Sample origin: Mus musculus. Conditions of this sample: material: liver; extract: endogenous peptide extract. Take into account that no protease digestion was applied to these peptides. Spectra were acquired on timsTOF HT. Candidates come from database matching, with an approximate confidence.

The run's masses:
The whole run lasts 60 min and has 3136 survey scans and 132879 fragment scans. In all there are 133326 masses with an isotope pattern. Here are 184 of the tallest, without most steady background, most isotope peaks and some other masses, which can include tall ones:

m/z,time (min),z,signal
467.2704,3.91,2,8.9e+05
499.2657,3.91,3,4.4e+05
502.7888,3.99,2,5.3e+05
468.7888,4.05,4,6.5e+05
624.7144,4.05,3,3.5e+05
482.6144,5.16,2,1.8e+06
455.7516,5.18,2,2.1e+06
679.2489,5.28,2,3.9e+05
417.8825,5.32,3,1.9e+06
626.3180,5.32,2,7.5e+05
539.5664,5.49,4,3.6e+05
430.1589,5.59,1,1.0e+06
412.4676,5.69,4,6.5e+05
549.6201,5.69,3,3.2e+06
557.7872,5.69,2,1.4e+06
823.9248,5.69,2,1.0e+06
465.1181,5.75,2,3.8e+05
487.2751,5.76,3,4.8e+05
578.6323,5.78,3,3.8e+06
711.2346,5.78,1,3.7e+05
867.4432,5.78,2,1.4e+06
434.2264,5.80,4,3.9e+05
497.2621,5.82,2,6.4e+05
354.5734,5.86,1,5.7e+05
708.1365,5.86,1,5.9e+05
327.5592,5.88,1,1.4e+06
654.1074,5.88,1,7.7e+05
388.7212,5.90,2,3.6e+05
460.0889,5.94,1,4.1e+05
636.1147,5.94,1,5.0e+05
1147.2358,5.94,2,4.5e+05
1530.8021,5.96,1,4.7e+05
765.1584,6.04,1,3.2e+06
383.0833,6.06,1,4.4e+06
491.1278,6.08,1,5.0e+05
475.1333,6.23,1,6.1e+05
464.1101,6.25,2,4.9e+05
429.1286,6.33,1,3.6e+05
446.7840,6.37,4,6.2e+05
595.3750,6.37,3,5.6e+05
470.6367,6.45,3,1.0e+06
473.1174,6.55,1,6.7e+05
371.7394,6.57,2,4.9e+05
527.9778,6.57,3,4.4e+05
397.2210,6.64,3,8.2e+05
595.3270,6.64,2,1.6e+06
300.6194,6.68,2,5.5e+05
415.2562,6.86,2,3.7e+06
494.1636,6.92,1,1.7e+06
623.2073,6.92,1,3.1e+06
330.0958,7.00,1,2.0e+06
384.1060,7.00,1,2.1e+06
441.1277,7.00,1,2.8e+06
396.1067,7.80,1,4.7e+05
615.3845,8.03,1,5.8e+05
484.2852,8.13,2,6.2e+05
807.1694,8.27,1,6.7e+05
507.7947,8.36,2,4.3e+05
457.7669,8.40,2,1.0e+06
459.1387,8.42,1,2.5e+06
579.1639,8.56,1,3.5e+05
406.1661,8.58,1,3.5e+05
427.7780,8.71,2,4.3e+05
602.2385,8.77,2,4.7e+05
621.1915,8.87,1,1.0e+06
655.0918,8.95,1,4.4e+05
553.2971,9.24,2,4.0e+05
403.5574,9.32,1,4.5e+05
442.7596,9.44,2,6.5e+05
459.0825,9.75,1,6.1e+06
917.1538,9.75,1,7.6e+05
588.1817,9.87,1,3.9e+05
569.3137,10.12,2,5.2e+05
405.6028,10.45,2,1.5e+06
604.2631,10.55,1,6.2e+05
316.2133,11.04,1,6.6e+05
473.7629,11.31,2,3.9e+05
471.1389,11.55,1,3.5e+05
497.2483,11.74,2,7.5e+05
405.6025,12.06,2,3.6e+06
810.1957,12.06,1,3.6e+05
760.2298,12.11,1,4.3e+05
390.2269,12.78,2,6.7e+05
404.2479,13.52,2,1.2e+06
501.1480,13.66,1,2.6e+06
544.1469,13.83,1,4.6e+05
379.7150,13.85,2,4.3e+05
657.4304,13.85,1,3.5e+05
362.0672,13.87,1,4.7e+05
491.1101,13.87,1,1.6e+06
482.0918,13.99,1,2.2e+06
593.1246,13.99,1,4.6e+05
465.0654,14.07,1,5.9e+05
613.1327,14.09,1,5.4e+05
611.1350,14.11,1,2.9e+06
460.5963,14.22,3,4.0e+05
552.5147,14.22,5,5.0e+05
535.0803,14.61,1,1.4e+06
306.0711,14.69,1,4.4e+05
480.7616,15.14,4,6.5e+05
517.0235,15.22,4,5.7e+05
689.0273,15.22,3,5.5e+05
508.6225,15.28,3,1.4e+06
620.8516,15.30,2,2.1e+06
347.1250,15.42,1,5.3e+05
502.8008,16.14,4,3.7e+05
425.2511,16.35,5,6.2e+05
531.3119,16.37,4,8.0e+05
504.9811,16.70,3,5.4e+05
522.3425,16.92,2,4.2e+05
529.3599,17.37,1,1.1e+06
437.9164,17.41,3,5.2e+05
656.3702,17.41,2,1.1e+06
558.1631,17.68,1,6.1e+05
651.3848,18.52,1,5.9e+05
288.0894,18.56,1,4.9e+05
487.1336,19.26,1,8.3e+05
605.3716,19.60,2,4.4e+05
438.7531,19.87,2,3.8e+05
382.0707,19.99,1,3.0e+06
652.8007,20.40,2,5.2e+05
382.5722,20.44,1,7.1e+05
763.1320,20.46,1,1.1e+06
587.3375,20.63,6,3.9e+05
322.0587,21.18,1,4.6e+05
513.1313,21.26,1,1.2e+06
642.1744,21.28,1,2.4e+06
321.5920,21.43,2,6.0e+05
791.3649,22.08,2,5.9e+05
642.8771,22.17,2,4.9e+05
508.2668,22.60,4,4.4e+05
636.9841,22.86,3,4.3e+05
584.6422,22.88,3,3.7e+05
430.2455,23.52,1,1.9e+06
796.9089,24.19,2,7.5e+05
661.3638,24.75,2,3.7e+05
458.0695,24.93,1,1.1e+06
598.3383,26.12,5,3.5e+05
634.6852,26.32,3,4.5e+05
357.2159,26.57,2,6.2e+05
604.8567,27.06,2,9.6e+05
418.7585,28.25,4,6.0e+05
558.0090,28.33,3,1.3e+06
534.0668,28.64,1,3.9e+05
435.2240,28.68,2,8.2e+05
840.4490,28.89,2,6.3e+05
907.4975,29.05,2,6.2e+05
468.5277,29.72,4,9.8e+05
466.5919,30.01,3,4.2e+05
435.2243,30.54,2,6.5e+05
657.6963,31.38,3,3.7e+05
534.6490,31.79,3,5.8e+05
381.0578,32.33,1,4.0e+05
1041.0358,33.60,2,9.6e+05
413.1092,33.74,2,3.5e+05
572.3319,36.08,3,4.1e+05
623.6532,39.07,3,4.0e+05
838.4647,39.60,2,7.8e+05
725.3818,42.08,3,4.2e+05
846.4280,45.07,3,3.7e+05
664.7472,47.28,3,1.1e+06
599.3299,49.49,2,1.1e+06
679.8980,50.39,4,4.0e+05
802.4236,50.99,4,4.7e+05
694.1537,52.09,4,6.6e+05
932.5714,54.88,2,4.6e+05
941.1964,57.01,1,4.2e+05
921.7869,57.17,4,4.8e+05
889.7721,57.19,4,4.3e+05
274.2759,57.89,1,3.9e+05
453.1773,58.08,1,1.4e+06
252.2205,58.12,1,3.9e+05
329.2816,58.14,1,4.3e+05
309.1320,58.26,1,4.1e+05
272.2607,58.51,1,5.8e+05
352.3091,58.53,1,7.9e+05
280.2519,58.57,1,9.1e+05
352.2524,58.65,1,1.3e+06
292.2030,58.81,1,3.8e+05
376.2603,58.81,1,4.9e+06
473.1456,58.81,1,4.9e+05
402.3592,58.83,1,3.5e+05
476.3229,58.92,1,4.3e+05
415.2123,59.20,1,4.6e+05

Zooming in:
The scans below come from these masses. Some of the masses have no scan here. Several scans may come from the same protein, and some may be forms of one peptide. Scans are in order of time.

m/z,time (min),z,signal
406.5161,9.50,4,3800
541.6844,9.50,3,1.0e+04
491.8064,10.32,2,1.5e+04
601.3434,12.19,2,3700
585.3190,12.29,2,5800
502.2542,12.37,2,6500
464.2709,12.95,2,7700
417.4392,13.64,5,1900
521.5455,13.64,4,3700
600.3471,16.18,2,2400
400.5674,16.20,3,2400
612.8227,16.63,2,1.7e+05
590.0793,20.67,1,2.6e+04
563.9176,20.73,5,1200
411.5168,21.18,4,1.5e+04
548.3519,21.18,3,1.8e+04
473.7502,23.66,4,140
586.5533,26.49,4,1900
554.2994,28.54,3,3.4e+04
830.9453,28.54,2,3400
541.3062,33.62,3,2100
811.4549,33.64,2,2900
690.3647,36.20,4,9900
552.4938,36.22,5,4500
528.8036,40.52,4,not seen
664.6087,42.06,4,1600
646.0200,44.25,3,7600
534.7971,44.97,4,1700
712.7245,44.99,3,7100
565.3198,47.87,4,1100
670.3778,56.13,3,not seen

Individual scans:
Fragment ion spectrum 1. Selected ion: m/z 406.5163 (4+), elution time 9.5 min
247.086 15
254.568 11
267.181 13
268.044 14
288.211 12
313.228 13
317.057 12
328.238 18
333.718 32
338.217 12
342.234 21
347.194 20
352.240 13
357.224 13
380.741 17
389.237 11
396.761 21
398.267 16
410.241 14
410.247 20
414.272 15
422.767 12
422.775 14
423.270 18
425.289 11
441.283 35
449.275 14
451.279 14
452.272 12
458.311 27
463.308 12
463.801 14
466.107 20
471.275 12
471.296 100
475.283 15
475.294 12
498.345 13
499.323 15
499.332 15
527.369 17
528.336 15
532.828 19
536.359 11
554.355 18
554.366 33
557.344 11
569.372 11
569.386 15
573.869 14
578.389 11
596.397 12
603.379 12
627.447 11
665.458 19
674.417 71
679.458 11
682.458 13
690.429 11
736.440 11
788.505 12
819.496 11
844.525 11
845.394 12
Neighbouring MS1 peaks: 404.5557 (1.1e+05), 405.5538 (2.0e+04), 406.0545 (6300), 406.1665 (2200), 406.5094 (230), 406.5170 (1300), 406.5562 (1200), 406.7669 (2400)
First choice: KIQAKLPGIAKKKAE (prob. 99%)
From: Reticulon-3 (Rtn3, Q9ES97)
Marked peaks: 347.194 y3, 475.283 y4, 603.379 y5, 674.417 y6, 844.525 y8, 422.767 y8 2+, 471.296 y9 2+, 441.283 b4, 569.372 b5, 682.458 b6, 352.240 b3-H2O, 423.270 b4-H2O, 819.496 b8-NH3

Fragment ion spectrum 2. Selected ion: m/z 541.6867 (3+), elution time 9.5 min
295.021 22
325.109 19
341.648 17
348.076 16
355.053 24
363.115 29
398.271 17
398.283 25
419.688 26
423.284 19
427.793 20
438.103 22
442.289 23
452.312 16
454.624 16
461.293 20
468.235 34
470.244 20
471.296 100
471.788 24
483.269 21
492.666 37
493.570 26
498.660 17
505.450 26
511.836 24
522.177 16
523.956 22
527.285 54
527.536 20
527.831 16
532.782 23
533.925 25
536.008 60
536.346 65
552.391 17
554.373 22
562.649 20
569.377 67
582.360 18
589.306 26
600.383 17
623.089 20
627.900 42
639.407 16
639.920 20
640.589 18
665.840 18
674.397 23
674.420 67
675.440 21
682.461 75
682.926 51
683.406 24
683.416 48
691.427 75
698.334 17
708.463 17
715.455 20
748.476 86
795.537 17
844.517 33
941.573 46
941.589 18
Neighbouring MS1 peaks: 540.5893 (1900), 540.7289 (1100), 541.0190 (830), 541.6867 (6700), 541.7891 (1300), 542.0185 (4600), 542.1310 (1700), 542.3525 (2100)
Same neutral mass as scan 1, at another charge and at about the same time. Recurring here: that scan's b5, b6, y6, y8 and y9 2+.
First choice: KIQAKLPGIAKKKAE (prob. 90%)
From: Reticulon-3 (Rtn3, Q9ES97)
Marked peaks: 674.420 y6, 844.517 y8, 941.573 y9, 471.296 y9 2+, 527.831 y10 2+, 691.427 y13 2+, 569.377 b5, 682.461 b6, 682.926 y13-NH3 2+, 536.008 p-NH3 3+, 536.346 p-NH3 3+ 13C

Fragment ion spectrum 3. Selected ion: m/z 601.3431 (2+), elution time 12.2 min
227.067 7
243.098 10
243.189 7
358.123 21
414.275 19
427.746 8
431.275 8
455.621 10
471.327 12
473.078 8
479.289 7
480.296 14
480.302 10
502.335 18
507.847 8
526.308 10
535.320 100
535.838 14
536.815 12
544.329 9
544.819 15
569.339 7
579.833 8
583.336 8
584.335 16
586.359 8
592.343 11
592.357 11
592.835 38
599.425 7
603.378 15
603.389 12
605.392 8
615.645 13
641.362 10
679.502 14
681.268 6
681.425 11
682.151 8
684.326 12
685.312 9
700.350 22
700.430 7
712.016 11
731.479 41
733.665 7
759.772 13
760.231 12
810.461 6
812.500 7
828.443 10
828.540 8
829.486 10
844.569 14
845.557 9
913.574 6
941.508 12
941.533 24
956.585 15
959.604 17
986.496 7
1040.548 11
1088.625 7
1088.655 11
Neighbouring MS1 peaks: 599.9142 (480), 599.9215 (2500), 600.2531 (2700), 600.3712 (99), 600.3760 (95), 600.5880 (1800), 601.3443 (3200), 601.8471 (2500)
First choice: (ac)-AEDIKTKIKN (prob. 99%)
From: Cytochrome c oxidase subunit 6B1 (Cox6b1, P56391)
Marked peaks: 502.335 y4, 603.378 y5, 731.479 y6, 844.569 y7, 959.604 y8, 480.296 y8 2+, 1088.625 y9, 544.819 y9 2+, 243.098 b2, 358.123 b3, 700.350 b6, 828.443 b7, 941.533 b8, 535.320 b9 2+, 586.359 y5-NH3, 414.275 y7-NH3 2+, 526.308 b9-H2O 2+, 592.343 p-H2O 2+, 592.835 p-NH3 2+, 471.327 internal-IKTK

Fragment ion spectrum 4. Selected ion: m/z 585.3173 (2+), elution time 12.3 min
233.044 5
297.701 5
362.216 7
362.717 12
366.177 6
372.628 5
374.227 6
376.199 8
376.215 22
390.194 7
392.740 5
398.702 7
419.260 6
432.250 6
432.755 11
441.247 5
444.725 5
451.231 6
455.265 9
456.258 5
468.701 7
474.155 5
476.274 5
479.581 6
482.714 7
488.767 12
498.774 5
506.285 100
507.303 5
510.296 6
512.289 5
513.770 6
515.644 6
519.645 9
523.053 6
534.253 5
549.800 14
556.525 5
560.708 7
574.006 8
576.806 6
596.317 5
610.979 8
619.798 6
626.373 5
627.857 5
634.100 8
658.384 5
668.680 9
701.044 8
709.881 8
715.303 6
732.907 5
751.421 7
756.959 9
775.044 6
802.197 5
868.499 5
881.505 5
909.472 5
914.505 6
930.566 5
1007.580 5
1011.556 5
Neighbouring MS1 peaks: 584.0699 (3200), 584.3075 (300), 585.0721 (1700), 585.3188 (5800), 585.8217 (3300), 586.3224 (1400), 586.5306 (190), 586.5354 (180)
First choice: ASPQQRQILE (prob. 99%)
From: Farnesyl pyrophosphate synthase (Fdps, Q920E5)
Marked peaks: 374.227 y3, 658.384 y5, 914.505 y7, 1011.556 y8, 506.285 y8 2+, 549.800 y9 2+, 398.702 b7 2+, 909.472 b8, 366.177 b4-H2O, 390.194 b7-NH3 2+, 576.806 p-NH3 2+, 751.421 internal-PQQRQI

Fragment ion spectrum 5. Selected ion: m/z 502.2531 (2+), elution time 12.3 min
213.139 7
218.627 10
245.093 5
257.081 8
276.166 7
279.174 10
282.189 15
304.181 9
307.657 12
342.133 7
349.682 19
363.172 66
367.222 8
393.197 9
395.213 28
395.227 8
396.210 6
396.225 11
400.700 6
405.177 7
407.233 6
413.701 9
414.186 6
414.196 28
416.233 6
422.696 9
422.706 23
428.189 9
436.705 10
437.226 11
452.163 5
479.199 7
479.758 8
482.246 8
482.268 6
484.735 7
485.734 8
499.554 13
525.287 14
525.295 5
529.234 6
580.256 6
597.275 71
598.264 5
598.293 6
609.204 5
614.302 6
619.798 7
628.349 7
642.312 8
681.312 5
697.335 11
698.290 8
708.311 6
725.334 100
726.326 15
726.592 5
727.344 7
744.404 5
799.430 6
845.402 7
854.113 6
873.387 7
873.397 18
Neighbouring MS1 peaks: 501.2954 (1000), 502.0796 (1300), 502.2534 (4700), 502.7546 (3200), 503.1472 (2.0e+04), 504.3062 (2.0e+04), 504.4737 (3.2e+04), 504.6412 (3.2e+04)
First choice: RTHSDQFL (prob. 98%)
From: ATP synthase F(1) complex subunit gamma, mitochondrial (Atp5f1c, Q91VR2)
Marked peaks: 279.174 y2, 407.233 y3, 395.213 b3, 482.246 b4, 597.275 b5, 725.334 b6, 363.172 b6 2+, 436.705 b7 2+, 580.256 b5-NH3, 708.311 b6-NH3, 428.189 b7-NH3 2+, 367.222 a3, 697.335 a6

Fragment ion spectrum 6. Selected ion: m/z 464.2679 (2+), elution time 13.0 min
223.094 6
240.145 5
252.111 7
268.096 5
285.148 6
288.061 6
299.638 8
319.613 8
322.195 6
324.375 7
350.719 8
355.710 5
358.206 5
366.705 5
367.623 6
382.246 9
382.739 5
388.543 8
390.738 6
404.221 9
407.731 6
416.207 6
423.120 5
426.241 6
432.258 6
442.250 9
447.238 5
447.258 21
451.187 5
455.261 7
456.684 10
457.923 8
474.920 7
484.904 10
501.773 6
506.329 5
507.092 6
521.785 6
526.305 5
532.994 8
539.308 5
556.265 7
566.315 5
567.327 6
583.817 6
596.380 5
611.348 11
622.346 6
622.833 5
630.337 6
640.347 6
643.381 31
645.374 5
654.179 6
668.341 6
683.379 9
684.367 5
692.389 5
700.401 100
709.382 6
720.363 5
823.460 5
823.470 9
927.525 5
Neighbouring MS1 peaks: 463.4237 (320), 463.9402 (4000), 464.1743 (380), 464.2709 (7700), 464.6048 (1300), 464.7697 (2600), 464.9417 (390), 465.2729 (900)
First choice: NLGPVKTQA (prob. 98%)
From: Inositol polyphosphate 1-phosphatase (Inpp1, P49442)
Marked peaks: 447.258 y4, 643.381 y6, 322.195 y6 2+, 700.401 y7, 355.710 b7 2+, 683.379 y7-NH3, 455.261 p-H2O 2+, 927.525 p, 382.246 internal-GPVK

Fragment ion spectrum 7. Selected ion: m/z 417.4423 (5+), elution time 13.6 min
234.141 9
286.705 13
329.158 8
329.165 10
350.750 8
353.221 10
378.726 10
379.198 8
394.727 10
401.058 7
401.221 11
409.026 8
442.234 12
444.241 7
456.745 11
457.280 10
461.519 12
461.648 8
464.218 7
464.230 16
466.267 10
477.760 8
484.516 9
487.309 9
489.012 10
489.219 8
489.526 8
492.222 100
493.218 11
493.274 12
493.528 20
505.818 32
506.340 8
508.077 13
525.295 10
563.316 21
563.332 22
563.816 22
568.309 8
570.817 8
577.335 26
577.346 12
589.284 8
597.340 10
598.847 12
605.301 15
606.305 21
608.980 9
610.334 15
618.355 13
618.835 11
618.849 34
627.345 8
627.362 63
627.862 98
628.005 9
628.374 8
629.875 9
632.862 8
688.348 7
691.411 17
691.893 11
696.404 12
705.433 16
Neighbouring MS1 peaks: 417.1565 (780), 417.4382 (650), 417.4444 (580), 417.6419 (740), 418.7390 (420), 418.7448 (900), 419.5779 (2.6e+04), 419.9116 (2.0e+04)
First choice: LGRDYPKGADYFKRRLK (prob. 90%)
From: Electron transfer flavoprotein regulatory factor 1 (Etfrf1, Q91V16)
Marked peaks: 286.705 y4 2+, 350.750 y5 2+, 505.818 y7 2+, 563.332 y8 2+, 598.847 y9 2+, 627.362 y10 2+, 691.411 y11 2+, 442.234 b4, 605.301 b5, 444.241 b8 2+, 618.355 y10-H2O 2+, 618.849 y10-NH3 2+, 329.158 internal-GRD, 492.222 internal-GRDY

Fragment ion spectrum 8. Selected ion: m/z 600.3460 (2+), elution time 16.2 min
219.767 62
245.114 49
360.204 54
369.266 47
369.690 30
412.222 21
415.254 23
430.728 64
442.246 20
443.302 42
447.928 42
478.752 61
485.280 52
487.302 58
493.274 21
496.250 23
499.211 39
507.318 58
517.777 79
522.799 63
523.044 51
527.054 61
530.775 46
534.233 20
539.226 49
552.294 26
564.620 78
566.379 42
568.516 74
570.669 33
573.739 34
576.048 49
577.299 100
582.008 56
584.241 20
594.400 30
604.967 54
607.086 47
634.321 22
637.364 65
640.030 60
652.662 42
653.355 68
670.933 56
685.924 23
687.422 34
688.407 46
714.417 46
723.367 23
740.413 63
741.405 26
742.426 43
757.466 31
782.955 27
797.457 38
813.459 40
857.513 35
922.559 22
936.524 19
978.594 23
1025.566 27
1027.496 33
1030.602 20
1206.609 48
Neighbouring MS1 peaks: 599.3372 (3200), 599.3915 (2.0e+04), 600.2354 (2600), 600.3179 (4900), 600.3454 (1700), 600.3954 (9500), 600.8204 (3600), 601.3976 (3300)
First choice: GERVALNTLAR (prob. 90%)
From: Nicotinate-nucleotide pyrophosphorylase [carboxylating] (Qprt, Q91X91)
Marked peaks: 687.422 y6, 507.318 y9 2+, 442.246 b4, 740.413 b7, 496.250 b5-NH3, 936.524 b9-H2O

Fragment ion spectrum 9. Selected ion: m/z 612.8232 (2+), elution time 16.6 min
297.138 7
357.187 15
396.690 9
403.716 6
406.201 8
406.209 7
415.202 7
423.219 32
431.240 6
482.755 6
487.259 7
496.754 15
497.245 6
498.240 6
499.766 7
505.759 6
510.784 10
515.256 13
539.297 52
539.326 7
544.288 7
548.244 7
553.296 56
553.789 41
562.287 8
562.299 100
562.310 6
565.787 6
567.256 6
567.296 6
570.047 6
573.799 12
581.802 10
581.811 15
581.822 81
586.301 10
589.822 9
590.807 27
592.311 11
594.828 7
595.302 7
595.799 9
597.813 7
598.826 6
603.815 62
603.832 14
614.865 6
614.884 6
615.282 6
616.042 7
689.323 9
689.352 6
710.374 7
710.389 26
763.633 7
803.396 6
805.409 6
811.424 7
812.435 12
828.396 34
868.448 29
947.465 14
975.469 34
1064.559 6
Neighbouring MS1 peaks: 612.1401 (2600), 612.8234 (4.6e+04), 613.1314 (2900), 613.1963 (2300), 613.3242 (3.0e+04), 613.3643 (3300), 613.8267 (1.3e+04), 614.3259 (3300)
First choice: (ac)-TGRGTSSRFLT (prob. 99%)
From: Large ribosomal subunit protein mL43 (Mrpl43, Q99N89)
Marked peaks: 710.389 y6, 811.424 y7, 868.448 y8, 357.187 b3, 515.256 b5, 689.323 b7, 423.219 b8 2+, 496.754 b9 2+, 553.296 b10 2+, 1064.559 y10-NH3, 497.245 b5-H2O, 498.240 b5-NH3, 828.396 b8-NH3, 975.469 b9-NH3, 544.288 b10-H2O 2+, 487.259 a5, 603.815 p-H2O 2+

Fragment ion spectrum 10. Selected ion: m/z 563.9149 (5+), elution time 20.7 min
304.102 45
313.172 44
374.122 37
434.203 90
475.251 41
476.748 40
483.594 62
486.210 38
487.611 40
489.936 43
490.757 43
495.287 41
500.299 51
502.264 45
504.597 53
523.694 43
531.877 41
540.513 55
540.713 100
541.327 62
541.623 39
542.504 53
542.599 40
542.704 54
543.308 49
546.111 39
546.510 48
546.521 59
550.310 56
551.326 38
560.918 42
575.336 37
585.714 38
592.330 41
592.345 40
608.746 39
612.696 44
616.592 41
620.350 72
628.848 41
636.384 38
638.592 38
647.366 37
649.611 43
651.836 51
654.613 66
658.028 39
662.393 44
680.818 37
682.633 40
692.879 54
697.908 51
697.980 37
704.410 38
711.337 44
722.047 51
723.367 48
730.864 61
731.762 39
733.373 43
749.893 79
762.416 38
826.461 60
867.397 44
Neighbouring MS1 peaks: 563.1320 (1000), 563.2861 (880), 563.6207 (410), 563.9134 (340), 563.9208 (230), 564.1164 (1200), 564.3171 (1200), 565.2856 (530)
First choice: SIRHEDELLAKEAELTKVREKHLA (prob. 90%)
From: Myosin-9 (Myh9, Q8VDD5)
Marked peaks: 541.327 y9 2+, 662.393 y11 2+, 697.908 y12 2+, 551.326 y14 3+, 612.696 y16 3+, 546.510 y23 5+, 867.397 b7, 434.203 b7 2+

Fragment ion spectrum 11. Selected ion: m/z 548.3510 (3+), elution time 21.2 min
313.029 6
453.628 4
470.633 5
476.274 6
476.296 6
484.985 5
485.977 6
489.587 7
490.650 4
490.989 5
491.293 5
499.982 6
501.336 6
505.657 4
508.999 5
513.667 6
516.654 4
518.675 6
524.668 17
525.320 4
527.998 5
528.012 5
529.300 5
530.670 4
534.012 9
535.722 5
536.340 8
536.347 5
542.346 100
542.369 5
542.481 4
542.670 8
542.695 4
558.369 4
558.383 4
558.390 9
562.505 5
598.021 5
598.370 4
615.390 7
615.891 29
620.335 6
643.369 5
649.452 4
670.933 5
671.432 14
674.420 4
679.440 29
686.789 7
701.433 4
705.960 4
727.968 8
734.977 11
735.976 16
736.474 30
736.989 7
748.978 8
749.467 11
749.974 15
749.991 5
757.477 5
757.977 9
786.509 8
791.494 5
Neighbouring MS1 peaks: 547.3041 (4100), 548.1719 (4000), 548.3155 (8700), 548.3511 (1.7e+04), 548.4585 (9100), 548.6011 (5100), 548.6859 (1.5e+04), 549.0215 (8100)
First choice: ATLKDITRRLKSIK (prob. 99%)
From: ATP synthase F(1) complex subunit gamma, mitochondrial (Atp5f1c, Q91VR2)
Marked peaks: 501.336 y8 2+, 615.390 y10 2+, 679.440 y11 2+, 735.976 y12 2+, 490.989 y12 3+, 786.509 y13 2+, 529.300 b5, 748.978 b13 2+, 670.933 y11-NH3 2+, 542.346 p-H2O 3+, 542.670 p-NH3 3+

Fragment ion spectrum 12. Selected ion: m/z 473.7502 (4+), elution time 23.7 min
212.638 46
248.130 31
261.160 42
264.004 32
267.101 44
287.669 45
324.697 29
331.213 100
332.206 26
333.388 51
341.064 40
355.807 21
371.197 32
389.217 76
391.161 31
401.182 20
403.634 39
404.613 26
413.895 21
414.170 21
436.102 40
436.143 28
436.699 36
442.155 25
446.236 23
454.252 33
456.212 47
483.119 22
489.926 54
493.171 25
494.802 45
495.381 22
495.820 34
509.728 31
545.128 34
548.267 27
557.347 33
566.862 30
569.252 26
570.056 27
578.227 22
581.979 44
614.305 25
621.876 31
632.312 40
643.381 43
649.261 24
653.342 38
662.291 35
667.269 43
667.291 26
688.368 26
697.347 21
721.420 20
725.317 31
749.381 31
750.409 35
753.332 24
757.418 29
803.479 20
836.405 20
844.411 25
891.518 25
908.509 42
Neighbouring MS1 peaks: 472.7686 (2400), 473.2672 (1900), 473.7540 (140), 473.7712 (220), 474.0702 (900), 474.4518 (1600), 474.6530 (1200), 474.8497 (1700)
First choice: RTHSDQFLVSFKDVGR (prob. 90%)
From: ATP synthase F(1) complex subunit gamma, mitochondrial (Atp5f1c, Q91VR2)
Marked peaks: 331.213 y3, 446.236 y4, 287.669 y5 2+, 454.252 y8 2+, 749.381 y13 2+, 436.699 b7 2+, 697.347 y12-NH3 2+

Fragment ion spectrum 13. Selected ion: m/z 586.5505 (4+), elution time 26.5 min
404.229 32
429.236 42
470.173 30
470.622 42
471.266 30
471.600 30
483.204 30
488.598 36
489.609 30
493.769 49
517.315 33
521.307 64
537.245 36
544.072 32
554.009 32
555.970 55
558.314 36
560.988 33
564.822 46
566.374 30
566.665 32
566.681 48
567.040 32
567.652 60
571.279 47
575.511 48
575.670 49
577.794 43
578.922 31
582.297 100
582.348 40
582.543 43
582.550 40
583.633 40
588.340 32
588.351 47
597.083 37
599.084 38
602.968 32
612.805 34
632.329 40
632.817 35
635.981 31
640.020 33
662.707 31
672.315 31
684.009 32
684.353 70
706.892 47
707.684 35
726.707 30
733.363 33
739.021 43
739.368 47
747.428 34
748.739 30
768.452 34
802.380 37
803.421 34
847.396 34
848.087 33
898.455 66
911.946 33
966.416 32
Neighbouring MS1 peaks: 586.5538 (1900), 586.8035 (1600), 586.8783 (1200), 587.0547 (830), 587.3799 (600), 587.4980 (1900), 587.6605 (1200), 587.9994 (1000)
First choice: KPFANEDEYKKTEEIVQKF (prob. 90%)
From: Peroxisomal carnitine O-octanoyltransferase (Crot, Q9DC50)
Marked peaks: 521.307 y4, 706.892 y11 2+, 471.600 y11 3+, 802.380 b7, 911.946 b15 2+, 684.009 b17 3+, 726.707 b18 3+, 404.229 y3-H2O, 582.297 p-NH3 4+, 582.543 p-NH3 4+ 13C, 582.550 p-NH3 4+ 13C

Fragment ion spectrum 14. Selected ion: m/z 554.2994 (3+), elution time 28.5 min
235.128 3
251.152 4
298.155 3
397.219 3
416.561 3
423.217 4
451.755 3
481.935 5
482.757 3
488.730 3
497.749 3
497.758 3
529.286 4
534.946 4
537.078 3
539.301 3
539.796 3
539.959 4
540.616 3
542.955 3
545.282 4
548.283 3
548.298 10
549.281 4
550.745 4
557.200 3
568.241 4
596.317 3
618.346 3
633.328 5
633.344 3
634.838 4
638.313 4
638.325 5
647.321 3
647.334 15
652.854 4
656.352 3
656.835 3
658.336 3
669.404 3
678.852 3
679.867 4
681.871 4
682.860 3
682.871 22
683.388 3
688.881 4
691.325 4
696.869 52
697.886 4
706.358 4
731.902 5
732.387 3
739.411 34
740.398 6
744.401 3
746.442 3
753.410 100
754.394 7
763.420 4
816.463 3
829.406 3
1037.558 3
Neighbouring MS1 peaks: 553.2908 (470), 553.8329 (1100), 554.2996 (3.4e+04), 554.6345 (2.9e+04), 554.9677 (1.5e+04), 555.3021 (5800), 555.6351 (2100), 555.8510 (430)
First choice: (ac)-TGRGTSSRFLTSVLH (prob. 90%)
From: Large ribosomal subunit protein mL43 (Mrpl43, Q99N89)
Marked peaks: 669.404 y6, 816.463 y7, 652.854 y12 2+, 423.217 b8 2+, 647.334 b12 2+, 696.869 b13 2+, 753.410 b14 2+, 251.152 y2-H2O, 638.325 b12-H2O 2+, 744.401 b14-H2O 2+, 548.298 p-H2O 3+

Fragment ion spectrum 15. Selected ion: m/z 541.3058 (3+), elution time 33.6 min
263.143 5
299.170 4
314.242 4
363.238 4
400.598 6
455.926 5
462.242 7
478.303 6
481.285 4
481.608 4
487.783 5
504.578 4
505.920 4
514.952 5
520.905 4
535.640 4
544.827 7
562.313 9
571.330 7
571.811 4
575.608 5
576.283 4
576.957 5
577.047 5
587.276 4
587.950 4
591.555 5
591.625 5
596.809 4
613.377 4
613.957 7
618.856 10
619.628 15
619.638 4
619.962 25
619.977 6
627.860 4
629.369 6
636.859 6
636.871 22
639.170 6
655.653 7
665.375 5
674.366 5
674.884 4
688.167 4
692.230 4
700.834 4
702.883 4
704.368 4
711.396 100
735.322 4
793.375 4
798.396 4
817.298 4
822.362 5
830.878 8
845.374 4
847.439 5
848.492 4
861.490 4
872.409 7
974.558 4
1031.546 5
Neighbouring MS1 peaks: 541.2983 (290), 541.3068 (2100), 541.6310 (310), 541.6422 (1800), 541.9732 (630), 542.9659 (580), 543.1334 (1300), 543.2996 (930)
First choice: TVGQLYKEQLAKLM (prob. 90%)
From: Myosin-9 (Myh9, Q8VDD5)
Marked peaks: 263.143 y2, 562.313 y9 2+, 618.856 y10 2+, 711.396 y12 2+, 674.366 y11-NH3 2+, 702.883 y12-NH3 2+, 481.285 b5-H2O, 571.811 b10-H2O 2+, 299.170 internal-GQL

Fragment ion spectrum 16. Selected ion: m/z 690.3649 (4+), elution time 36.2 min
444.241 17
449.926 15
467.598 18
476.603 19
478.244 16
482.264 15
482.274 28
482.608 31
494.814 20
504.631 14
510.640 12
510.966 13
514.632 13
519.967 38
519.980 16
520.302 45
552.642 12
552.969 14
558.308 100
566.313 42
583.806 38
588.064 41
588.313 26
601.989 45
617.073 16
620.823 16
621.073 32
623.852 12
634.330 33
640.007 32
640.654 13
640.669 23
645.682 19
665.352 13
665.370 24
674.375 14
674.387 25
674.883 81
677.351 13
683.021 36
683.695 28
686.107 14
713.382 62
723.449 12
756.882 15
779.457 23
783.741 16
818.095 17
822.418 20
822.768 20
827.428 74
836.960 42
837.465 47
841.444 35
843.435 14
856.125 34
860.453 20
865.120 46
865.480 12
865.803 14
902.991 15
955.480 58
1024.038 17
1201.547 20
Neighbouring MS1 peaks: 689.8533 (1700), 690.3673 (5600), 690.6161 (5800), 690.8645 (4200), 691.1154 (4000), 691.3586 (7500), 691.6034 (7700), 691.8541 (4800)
First choice: REKLPVHKSGNTPLDMNQFRMLF (prob. 99%)
From: Peroxisomal carnitine O-octanoyltransferase (Crot, Q9DC50)
Marked peaks: 566.313 y4, 713.382 y5, 841.444 y6, 955.480 y7, 478.244 y7 2+, 1201.547 y9, 756.882 y12 2+, 723.449 b6, 494.814 b8 2+, 623.852 b11 2+, 674.375 b12 2+, 449.926 b12 3+, 482.274 b13 3+, 779.457 b14 2+, 519.967 b14 3+, 836.960 b15 2+, 558.308 b15 3+, 601.989 b16 3+, 640.007 b17 3+, 783.741 b20 3+, 827.428 b21 3+, 865.120 b22 3+, 665.370 b12-H2O 2+, 686.107 p-NH3 4+, 482.608 b13 3+ 13C, 520.302 b14 3+ 13C, 837.465 b15 2+ 13C

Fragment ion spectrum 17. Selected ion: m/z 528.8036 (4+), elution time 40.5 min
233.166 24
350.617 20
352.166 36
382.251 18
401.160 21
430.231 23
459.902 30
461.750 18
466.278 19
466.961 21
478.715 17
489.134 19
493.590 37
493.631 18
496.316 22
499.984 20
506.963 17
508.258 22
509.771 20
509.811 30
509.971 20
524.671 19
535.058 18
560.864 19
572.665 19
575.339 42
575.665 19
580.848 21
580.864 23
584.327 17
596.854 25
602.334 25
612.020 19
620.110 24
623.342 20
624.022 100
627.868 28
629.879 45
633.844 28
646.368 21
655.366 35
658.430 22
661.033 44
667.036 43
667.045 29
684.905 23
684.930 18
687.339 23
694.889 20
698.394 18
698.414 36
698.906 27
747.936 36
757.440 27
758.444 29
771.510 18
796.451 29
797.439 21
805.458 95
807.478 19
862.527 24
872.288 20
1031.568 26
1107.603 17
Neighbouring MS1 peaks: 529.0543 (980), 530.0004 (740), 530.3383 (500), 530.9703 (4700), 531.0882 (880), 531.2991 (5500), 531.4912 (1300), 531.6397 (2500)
First choice: LEFIDVHVKLPRFKIEE (prob. 90%)
From: Leukocyte elastase inhibitor A (Serpinb1a, Q9D154)
Marked peaks: 629.879 y10 2+, 698.414 y11 2+, 747.936 y12 2+, 805.458 y13 2+, 624.022 y15 3+, 667.036 y16 3+, 646.368 b11 2+, 796.451 y13-H2O 2+

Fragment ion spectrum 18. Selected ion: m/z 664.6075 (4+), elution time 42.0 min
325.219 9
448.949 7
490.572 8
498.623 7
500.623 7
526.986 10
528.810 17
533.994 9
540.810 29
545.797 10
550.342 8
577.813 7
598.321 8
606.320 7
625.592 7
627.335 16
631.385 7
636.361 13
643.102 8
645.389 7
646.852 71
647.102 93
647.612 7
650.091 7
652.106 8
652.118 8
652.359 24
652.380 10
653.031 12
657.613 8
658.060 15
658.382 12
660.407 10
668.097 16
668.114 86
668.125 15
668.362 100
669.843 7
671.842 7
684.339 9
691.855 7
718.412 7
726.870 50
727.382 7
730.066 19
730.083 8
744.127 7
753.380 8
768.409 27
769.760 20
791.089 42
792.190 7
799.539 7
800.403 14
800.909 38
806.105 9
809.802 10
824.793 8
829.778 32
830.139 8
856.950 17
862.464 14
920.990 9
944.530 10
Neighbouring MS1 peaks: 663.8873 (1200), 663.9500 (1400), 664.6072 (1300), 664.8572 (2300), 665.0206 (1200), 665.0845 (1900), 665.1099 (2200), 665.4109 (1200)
First choice: APALDFSLKLFAEGDTPVPHARRF (prob. 90%)
From: Nicotinate-nucleotide pyrophosphorylase [carboxylating] (Qprt, Q91X91)
Marked peaks: 540.810 y9 2+, 598.321 y10 2+, 726.870 y13 2+, 800.403 y14 2+, 856.950 y15 2+, 920.990 y16 2+, 730.066 y19 3+, 768.409 y20 3+, 806.105 y21 3+, 829.778 y22 3+, 646.852 y23 4+, 528.810 b10 2+, 684.339 b7-H2O, 658.382 internal-PVPHAR, 647.102 y23 4+ 13C

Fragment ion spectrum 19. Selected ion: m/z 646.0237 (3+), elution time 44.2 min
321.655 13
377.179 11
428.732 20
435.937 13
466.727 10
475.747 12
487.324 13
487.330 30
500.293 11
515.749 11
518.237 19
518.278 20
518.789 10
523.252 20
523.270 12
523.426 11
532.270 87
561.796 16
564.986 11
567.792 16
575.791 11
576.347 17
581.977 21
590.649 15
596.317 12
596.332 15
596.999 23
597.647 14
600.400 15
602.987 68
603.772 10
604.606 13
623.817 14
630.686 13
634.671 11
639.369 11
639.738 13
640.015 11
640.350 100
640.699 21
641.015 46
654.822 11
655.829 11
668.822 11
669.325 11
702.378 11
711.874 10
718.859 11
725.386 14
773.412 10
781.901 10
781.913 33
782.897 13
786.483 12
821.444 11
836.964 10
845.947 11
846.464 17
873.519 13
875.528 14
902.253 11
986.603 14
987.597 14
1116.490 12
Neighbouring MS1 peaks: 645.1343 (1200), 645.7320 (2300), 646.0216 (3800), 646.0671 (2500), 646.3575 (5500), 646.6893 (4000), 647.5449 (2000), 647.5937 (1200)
First choice: ERMKNQYLSWLIKNL (prob. 99%)
From: Arylacetamide deacetylase (Aadac, Q99PG0)
Marked peaks: 487.324 y4, 600.400 y5, 786.483 y6, 873.519 y7, 986.603 y8, 639.369 y10 2+, 532.270 b8 2+, 575.791 b9 2+, 668.822 b10 2+, 781.913 b12 2+, 845.947 b13 2+, 321.655 b5-NH3 2+, 466.727 b7-H2O 2+, 523.270 b8-H2O 2+, 773.412 b12-NH3 2+, 836.964 b13-H2O 2+, 640.015 p-H2O 3+, 640.350 p-NH3 3+, 669.325 b10 2+ 13C, 987.597 y8 13C

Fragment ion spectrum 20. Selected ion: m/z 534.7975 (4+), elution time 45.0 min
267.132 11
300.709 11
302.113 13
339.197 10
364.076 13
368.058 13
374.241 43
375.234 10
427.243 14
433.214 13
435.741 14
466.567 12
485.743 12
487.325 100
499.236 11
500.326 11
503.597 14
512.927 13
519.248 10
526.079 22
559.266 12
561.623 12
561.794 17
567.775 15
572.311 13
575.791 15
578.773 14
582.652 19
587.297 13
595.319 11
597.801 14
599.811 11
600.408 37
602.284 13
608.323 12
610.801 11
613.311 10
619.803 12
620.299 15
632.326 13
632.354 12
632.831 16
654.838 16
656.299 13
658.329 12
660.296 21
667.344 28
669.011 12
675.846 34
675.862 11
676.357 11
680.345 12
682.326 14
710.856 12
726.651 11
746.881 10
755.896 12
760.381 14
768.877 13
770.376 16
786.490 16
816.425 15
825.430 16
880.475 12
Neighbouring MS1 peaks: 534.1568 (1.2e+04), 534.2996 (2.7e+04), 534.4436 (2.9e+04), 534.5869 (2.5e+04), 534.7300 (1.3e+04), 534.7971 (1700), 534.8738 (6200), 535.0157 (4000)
Against scan 19, the neutral mass is about 200.11 Da heavier. Recurring here: that scan's y4, y5 and y6. Shifted by that mass, divided by the ion's charge: scan 19's b8 2+ to 632.326 (b10 2+ here), b9 2+ to 675.846 (b11 2+ here), b10 2+ to 768.877 (b12 2+ here).
First choice: LSERMKNQYLSWLIKNL (prob. 90%)
From: Arylacetamide deacetylase (Aadac, Q99PG0)
Marked peaks: 374.241 y3, 487.325 y4, 600.408 y5, 300.709 y5 2+, 786.490 y6, 575.791 b9 2+, 632.326 b10 2+, 675.846 b11 2+, 768.877 b12 2+, 512.927 b12 3+, 825.430 b13 2+, 485.743 b8-NH3 2+, 760.381 b12-NH3 2+, 816.425 b13-H2O 2+, 632.831 b10 2+ 13C

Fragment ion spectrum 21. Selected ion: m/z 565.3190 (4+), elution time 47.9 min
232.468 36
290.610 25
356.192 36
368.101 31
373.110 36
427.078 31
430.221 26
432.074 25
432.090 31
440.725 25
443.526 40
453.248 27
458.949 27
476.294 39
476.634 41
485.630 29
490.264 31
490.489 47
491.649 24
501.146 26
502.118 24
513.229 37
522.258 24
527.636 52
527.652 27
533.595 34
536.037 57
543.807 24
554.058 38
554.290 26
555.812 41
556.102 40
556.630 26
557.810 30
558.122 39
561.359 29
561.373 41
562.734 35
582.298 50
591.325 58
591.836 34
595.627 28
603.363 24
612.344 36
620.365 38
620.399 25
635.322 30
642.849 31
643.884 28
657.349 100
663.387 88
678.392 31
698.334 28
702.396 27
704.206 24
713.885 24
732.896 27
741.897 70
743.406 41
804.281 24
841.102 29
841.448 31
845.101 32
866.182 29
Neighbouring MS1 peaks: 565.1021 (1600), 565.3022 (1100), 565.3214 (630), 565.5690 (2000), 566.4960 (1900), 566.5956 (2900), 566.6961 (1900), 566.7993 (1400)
First choice: AVREVFHTGLAMLGLPPLSHI (prob. 90%)
From: DALR anticodon-binding domain-containing protein 3 (Dalrd3, Q6PJN8)
Marked peaks: 356.192 y3, 663.387 y6, 702.396 b6, 555.812 b10 2+, 591.325 b11 2+, 741.897 b14 2+, 490.264 b9-H2O 2+, 732.896 b14-H2O 2+

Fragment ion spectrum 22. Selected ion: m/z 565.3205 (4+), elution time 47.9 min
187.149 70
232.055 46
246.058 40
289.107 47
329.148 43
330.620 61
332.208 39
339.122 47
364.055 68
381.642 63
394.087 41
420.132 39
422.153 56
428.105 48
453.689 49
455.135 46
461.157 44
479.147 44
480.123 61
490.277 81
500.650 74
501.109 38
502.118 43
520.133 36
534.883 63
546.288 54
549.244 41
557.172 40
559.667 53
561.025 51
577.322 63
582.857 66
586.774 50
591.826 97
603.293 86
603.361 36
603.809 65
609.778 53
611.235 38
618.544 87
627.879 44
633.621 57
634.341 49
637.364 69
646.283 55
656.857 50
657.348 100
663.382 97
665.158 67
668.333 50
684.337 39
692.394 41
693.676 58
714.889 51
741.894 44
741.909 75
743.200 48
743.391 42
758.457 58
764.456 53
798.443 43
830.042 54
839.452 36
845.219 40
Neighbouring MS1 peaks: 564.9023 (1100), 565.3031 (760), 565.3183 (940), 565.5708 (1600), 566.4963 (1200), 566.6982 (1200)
First choice: AVREVFHTGLAMLGLPPLSHI (prob. 60%); something unlisted (prob. 40%)
From: DALR anticodon-binding domain-containing protein 3 (Dalrd3, Q6PJN8), if the peptide is right
Marked peaks: 663.382 y6, 839.452 b7, 656.857 b12 2+, 741.894 b14 2+, 798.443 b15 2+, 758.457 y7-H2O

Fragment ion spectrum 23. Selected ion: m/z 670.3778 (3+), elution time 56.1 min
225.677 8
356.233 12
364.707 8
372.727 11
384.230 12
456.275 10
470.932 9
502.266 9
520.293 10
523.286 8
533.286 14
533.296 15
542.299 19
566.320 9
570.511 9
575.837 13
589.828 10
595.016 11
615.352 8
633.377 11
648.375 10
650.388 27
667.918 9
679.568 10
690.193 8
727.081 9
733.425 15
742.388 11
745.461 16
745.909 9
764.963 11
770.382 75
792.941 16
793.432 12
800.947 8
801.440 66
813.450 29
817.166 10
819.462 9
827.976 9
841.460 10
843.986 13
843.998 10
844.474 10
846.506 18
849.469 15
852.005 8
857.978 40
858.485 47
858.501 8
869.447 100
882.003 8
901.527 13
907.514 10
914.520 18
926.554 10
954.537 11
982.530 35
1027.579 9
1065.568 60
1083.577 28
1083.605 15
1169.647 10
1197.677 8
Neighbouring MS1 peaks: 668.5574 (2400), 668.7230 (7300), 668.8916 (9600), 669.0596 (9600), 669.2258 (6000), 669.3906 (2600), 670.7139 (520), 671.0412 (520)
First choice: (ac)-ANSLRGEVLTLYKNLLY (prob. 99%)
From: Electron transfer flavoprotein regulatory factor 1 (Etfrf1, Q91V16)
Marked peaks: 650.388 y5, 813.450 y6, 1027.579 y8, 770.382 b7, 869.447 b8, 982.530 b9, 1083.577 b10, 542.299 b10 2+, 801.440 b14 2+, 857.978 b15 2+, 914.520 b16 2+, 1065.568 b10-H2O, 533.286 b10-H2O 2+, 589.828 b11-H2O 2+, 849.469 b15-NH3 2+, 742.388 a7, 954.537 a9, 858.485 b15 2+ 13C

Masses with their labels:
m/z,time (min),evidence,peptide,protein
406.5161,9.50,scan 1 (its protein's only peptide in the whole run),KIQAKLPGIAKKKAE,Rtn3 (rests on one peptide)
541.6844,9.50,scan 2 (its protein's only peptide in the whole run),KIQAKLPGIAKKKAE,Rtn3 (rests on one peptide)
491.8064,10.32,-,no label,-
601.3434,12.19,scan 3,(ac)-AEDIKTKIKN,Cox6b1
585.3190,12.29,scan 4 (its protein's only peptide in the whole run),ASPQQRQILE,Fdps (rests on one peptide)
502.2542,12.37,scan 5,RTHSDQFL,Atp5f1c
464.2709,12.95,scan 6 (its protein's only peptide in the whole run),NLGPVKTQA,Inpp1 (rests on one peptide)
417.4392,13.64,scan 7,LGRDYPKGADYFKRRLK,Etfrf1
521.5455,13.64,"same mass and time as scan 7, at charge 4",LGRDYPKGADYFKRRLK,Etfrf1
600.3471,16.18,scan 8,GERVALNTLAR,Qprt
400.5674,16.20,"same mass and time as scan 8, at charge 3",GERVALNTLAR,Qprt
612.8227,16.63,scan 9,(ac)-TGRGTSSRFLT,Mrpl43
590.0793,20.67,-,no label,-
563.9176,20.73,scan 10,SIRHEDELLAKEAELTKVREKHLA,Myh9
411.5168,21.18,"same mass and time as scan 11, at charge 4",ATLKDITRRLKSIK,Atp5f1c
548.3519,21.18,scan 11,ATLKDITRRLKSIK,Atp5f1c
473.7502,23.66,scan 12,RTHSDQFLVSFKDVGR,Atp5f1c
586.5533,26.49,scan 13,KPFANEDEYKKTEEIVQKF,Crot
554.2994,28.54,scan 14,(ac)-TGRGTSSRFLTSVLH,Mrpl43
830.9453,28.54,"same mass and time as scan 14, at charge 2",(ac)-TGRGTSSRFLTSVLH,Mrpl43
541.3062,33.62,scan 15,TVGQLYKEQLAKLM,Myh9
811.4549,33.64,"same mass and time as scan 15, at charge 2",TVGQLYKEQLAKLM,Myh9
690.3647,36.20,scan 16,REKLPVHKSGNTPLDMNQFRMLF,Crot
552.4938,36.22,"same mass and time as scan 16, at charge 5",REKLPVHKSGNTPLDMNQFRMLF,Crot
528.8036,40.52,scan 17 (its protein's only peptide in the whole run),LEFIDVHVKLPRFKIEE,Serpinb1a (rests on one peptide)
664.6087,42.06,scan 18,APALDFSLKLFAEGDTPVPHARRF,Qprt
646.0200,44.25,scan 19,ERMKNQYLSWLIKNL,Aadac
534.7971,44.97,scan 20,LSERMKNQYLSWLIKNL,Aadac
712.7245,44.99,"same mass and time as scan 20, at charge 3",LSERMKNQYLSWLIKNL,Aadac
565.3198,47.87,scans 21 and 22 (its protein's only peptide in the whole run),AVREVFHTGLAMLGLPPLSHI,Dalrd3 (rests on one peptide)
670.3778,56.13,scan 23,(ac)-ANSLRGEVLTLYKNLLY,Etfrf1

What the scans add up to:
- Scans 5, 11 and 12: 3 peptides of ATP synthase F(1) complex subunit gamma, mitochondrial (Atp5f1c, Q91VR2). These scans cover residues 26-39 and 143-158 of its 298 residues.
- Scans 7 and 23: 2 peptides of Electron transfer flavoprotein regulatory factor 1 (Etfrf1, Q91V16). These scans cover residues 2-35 of its 86 residues.
- Scans 8 and 18: 2 peptides of Nicotinate-nucleotide pyrophosphorylase [carboxylating] (Qprt, Q91X91). These scans cover residues 100-110 and 276-299 of its 299 residues.
- Scans 9 and 14: 2 peptides of Large ribosomal subunit protein mL43 (Mrpl43, Q99N89). These scans cover residues 2-16 of its 183 residues.
- Scans 10 and 15: 2 peptides of Myosin-9 (Myh9, Q8VDD5). These scans cover residues 645-658 and 840-863 of its 1960 residues.
- Scans 13 and 16: 2 peptides of Peroxisomal carnitine O-octanoyltransferase (Crot, Q9DC50). These scans cover residues 40-58 and 141-163 of its 612 residues.
- Scans 19 and 20: 2 peptides of Arylacetamide deacetylase (Aadac, Q99PG0). These scans cover residues 382-398 of its 398 residues.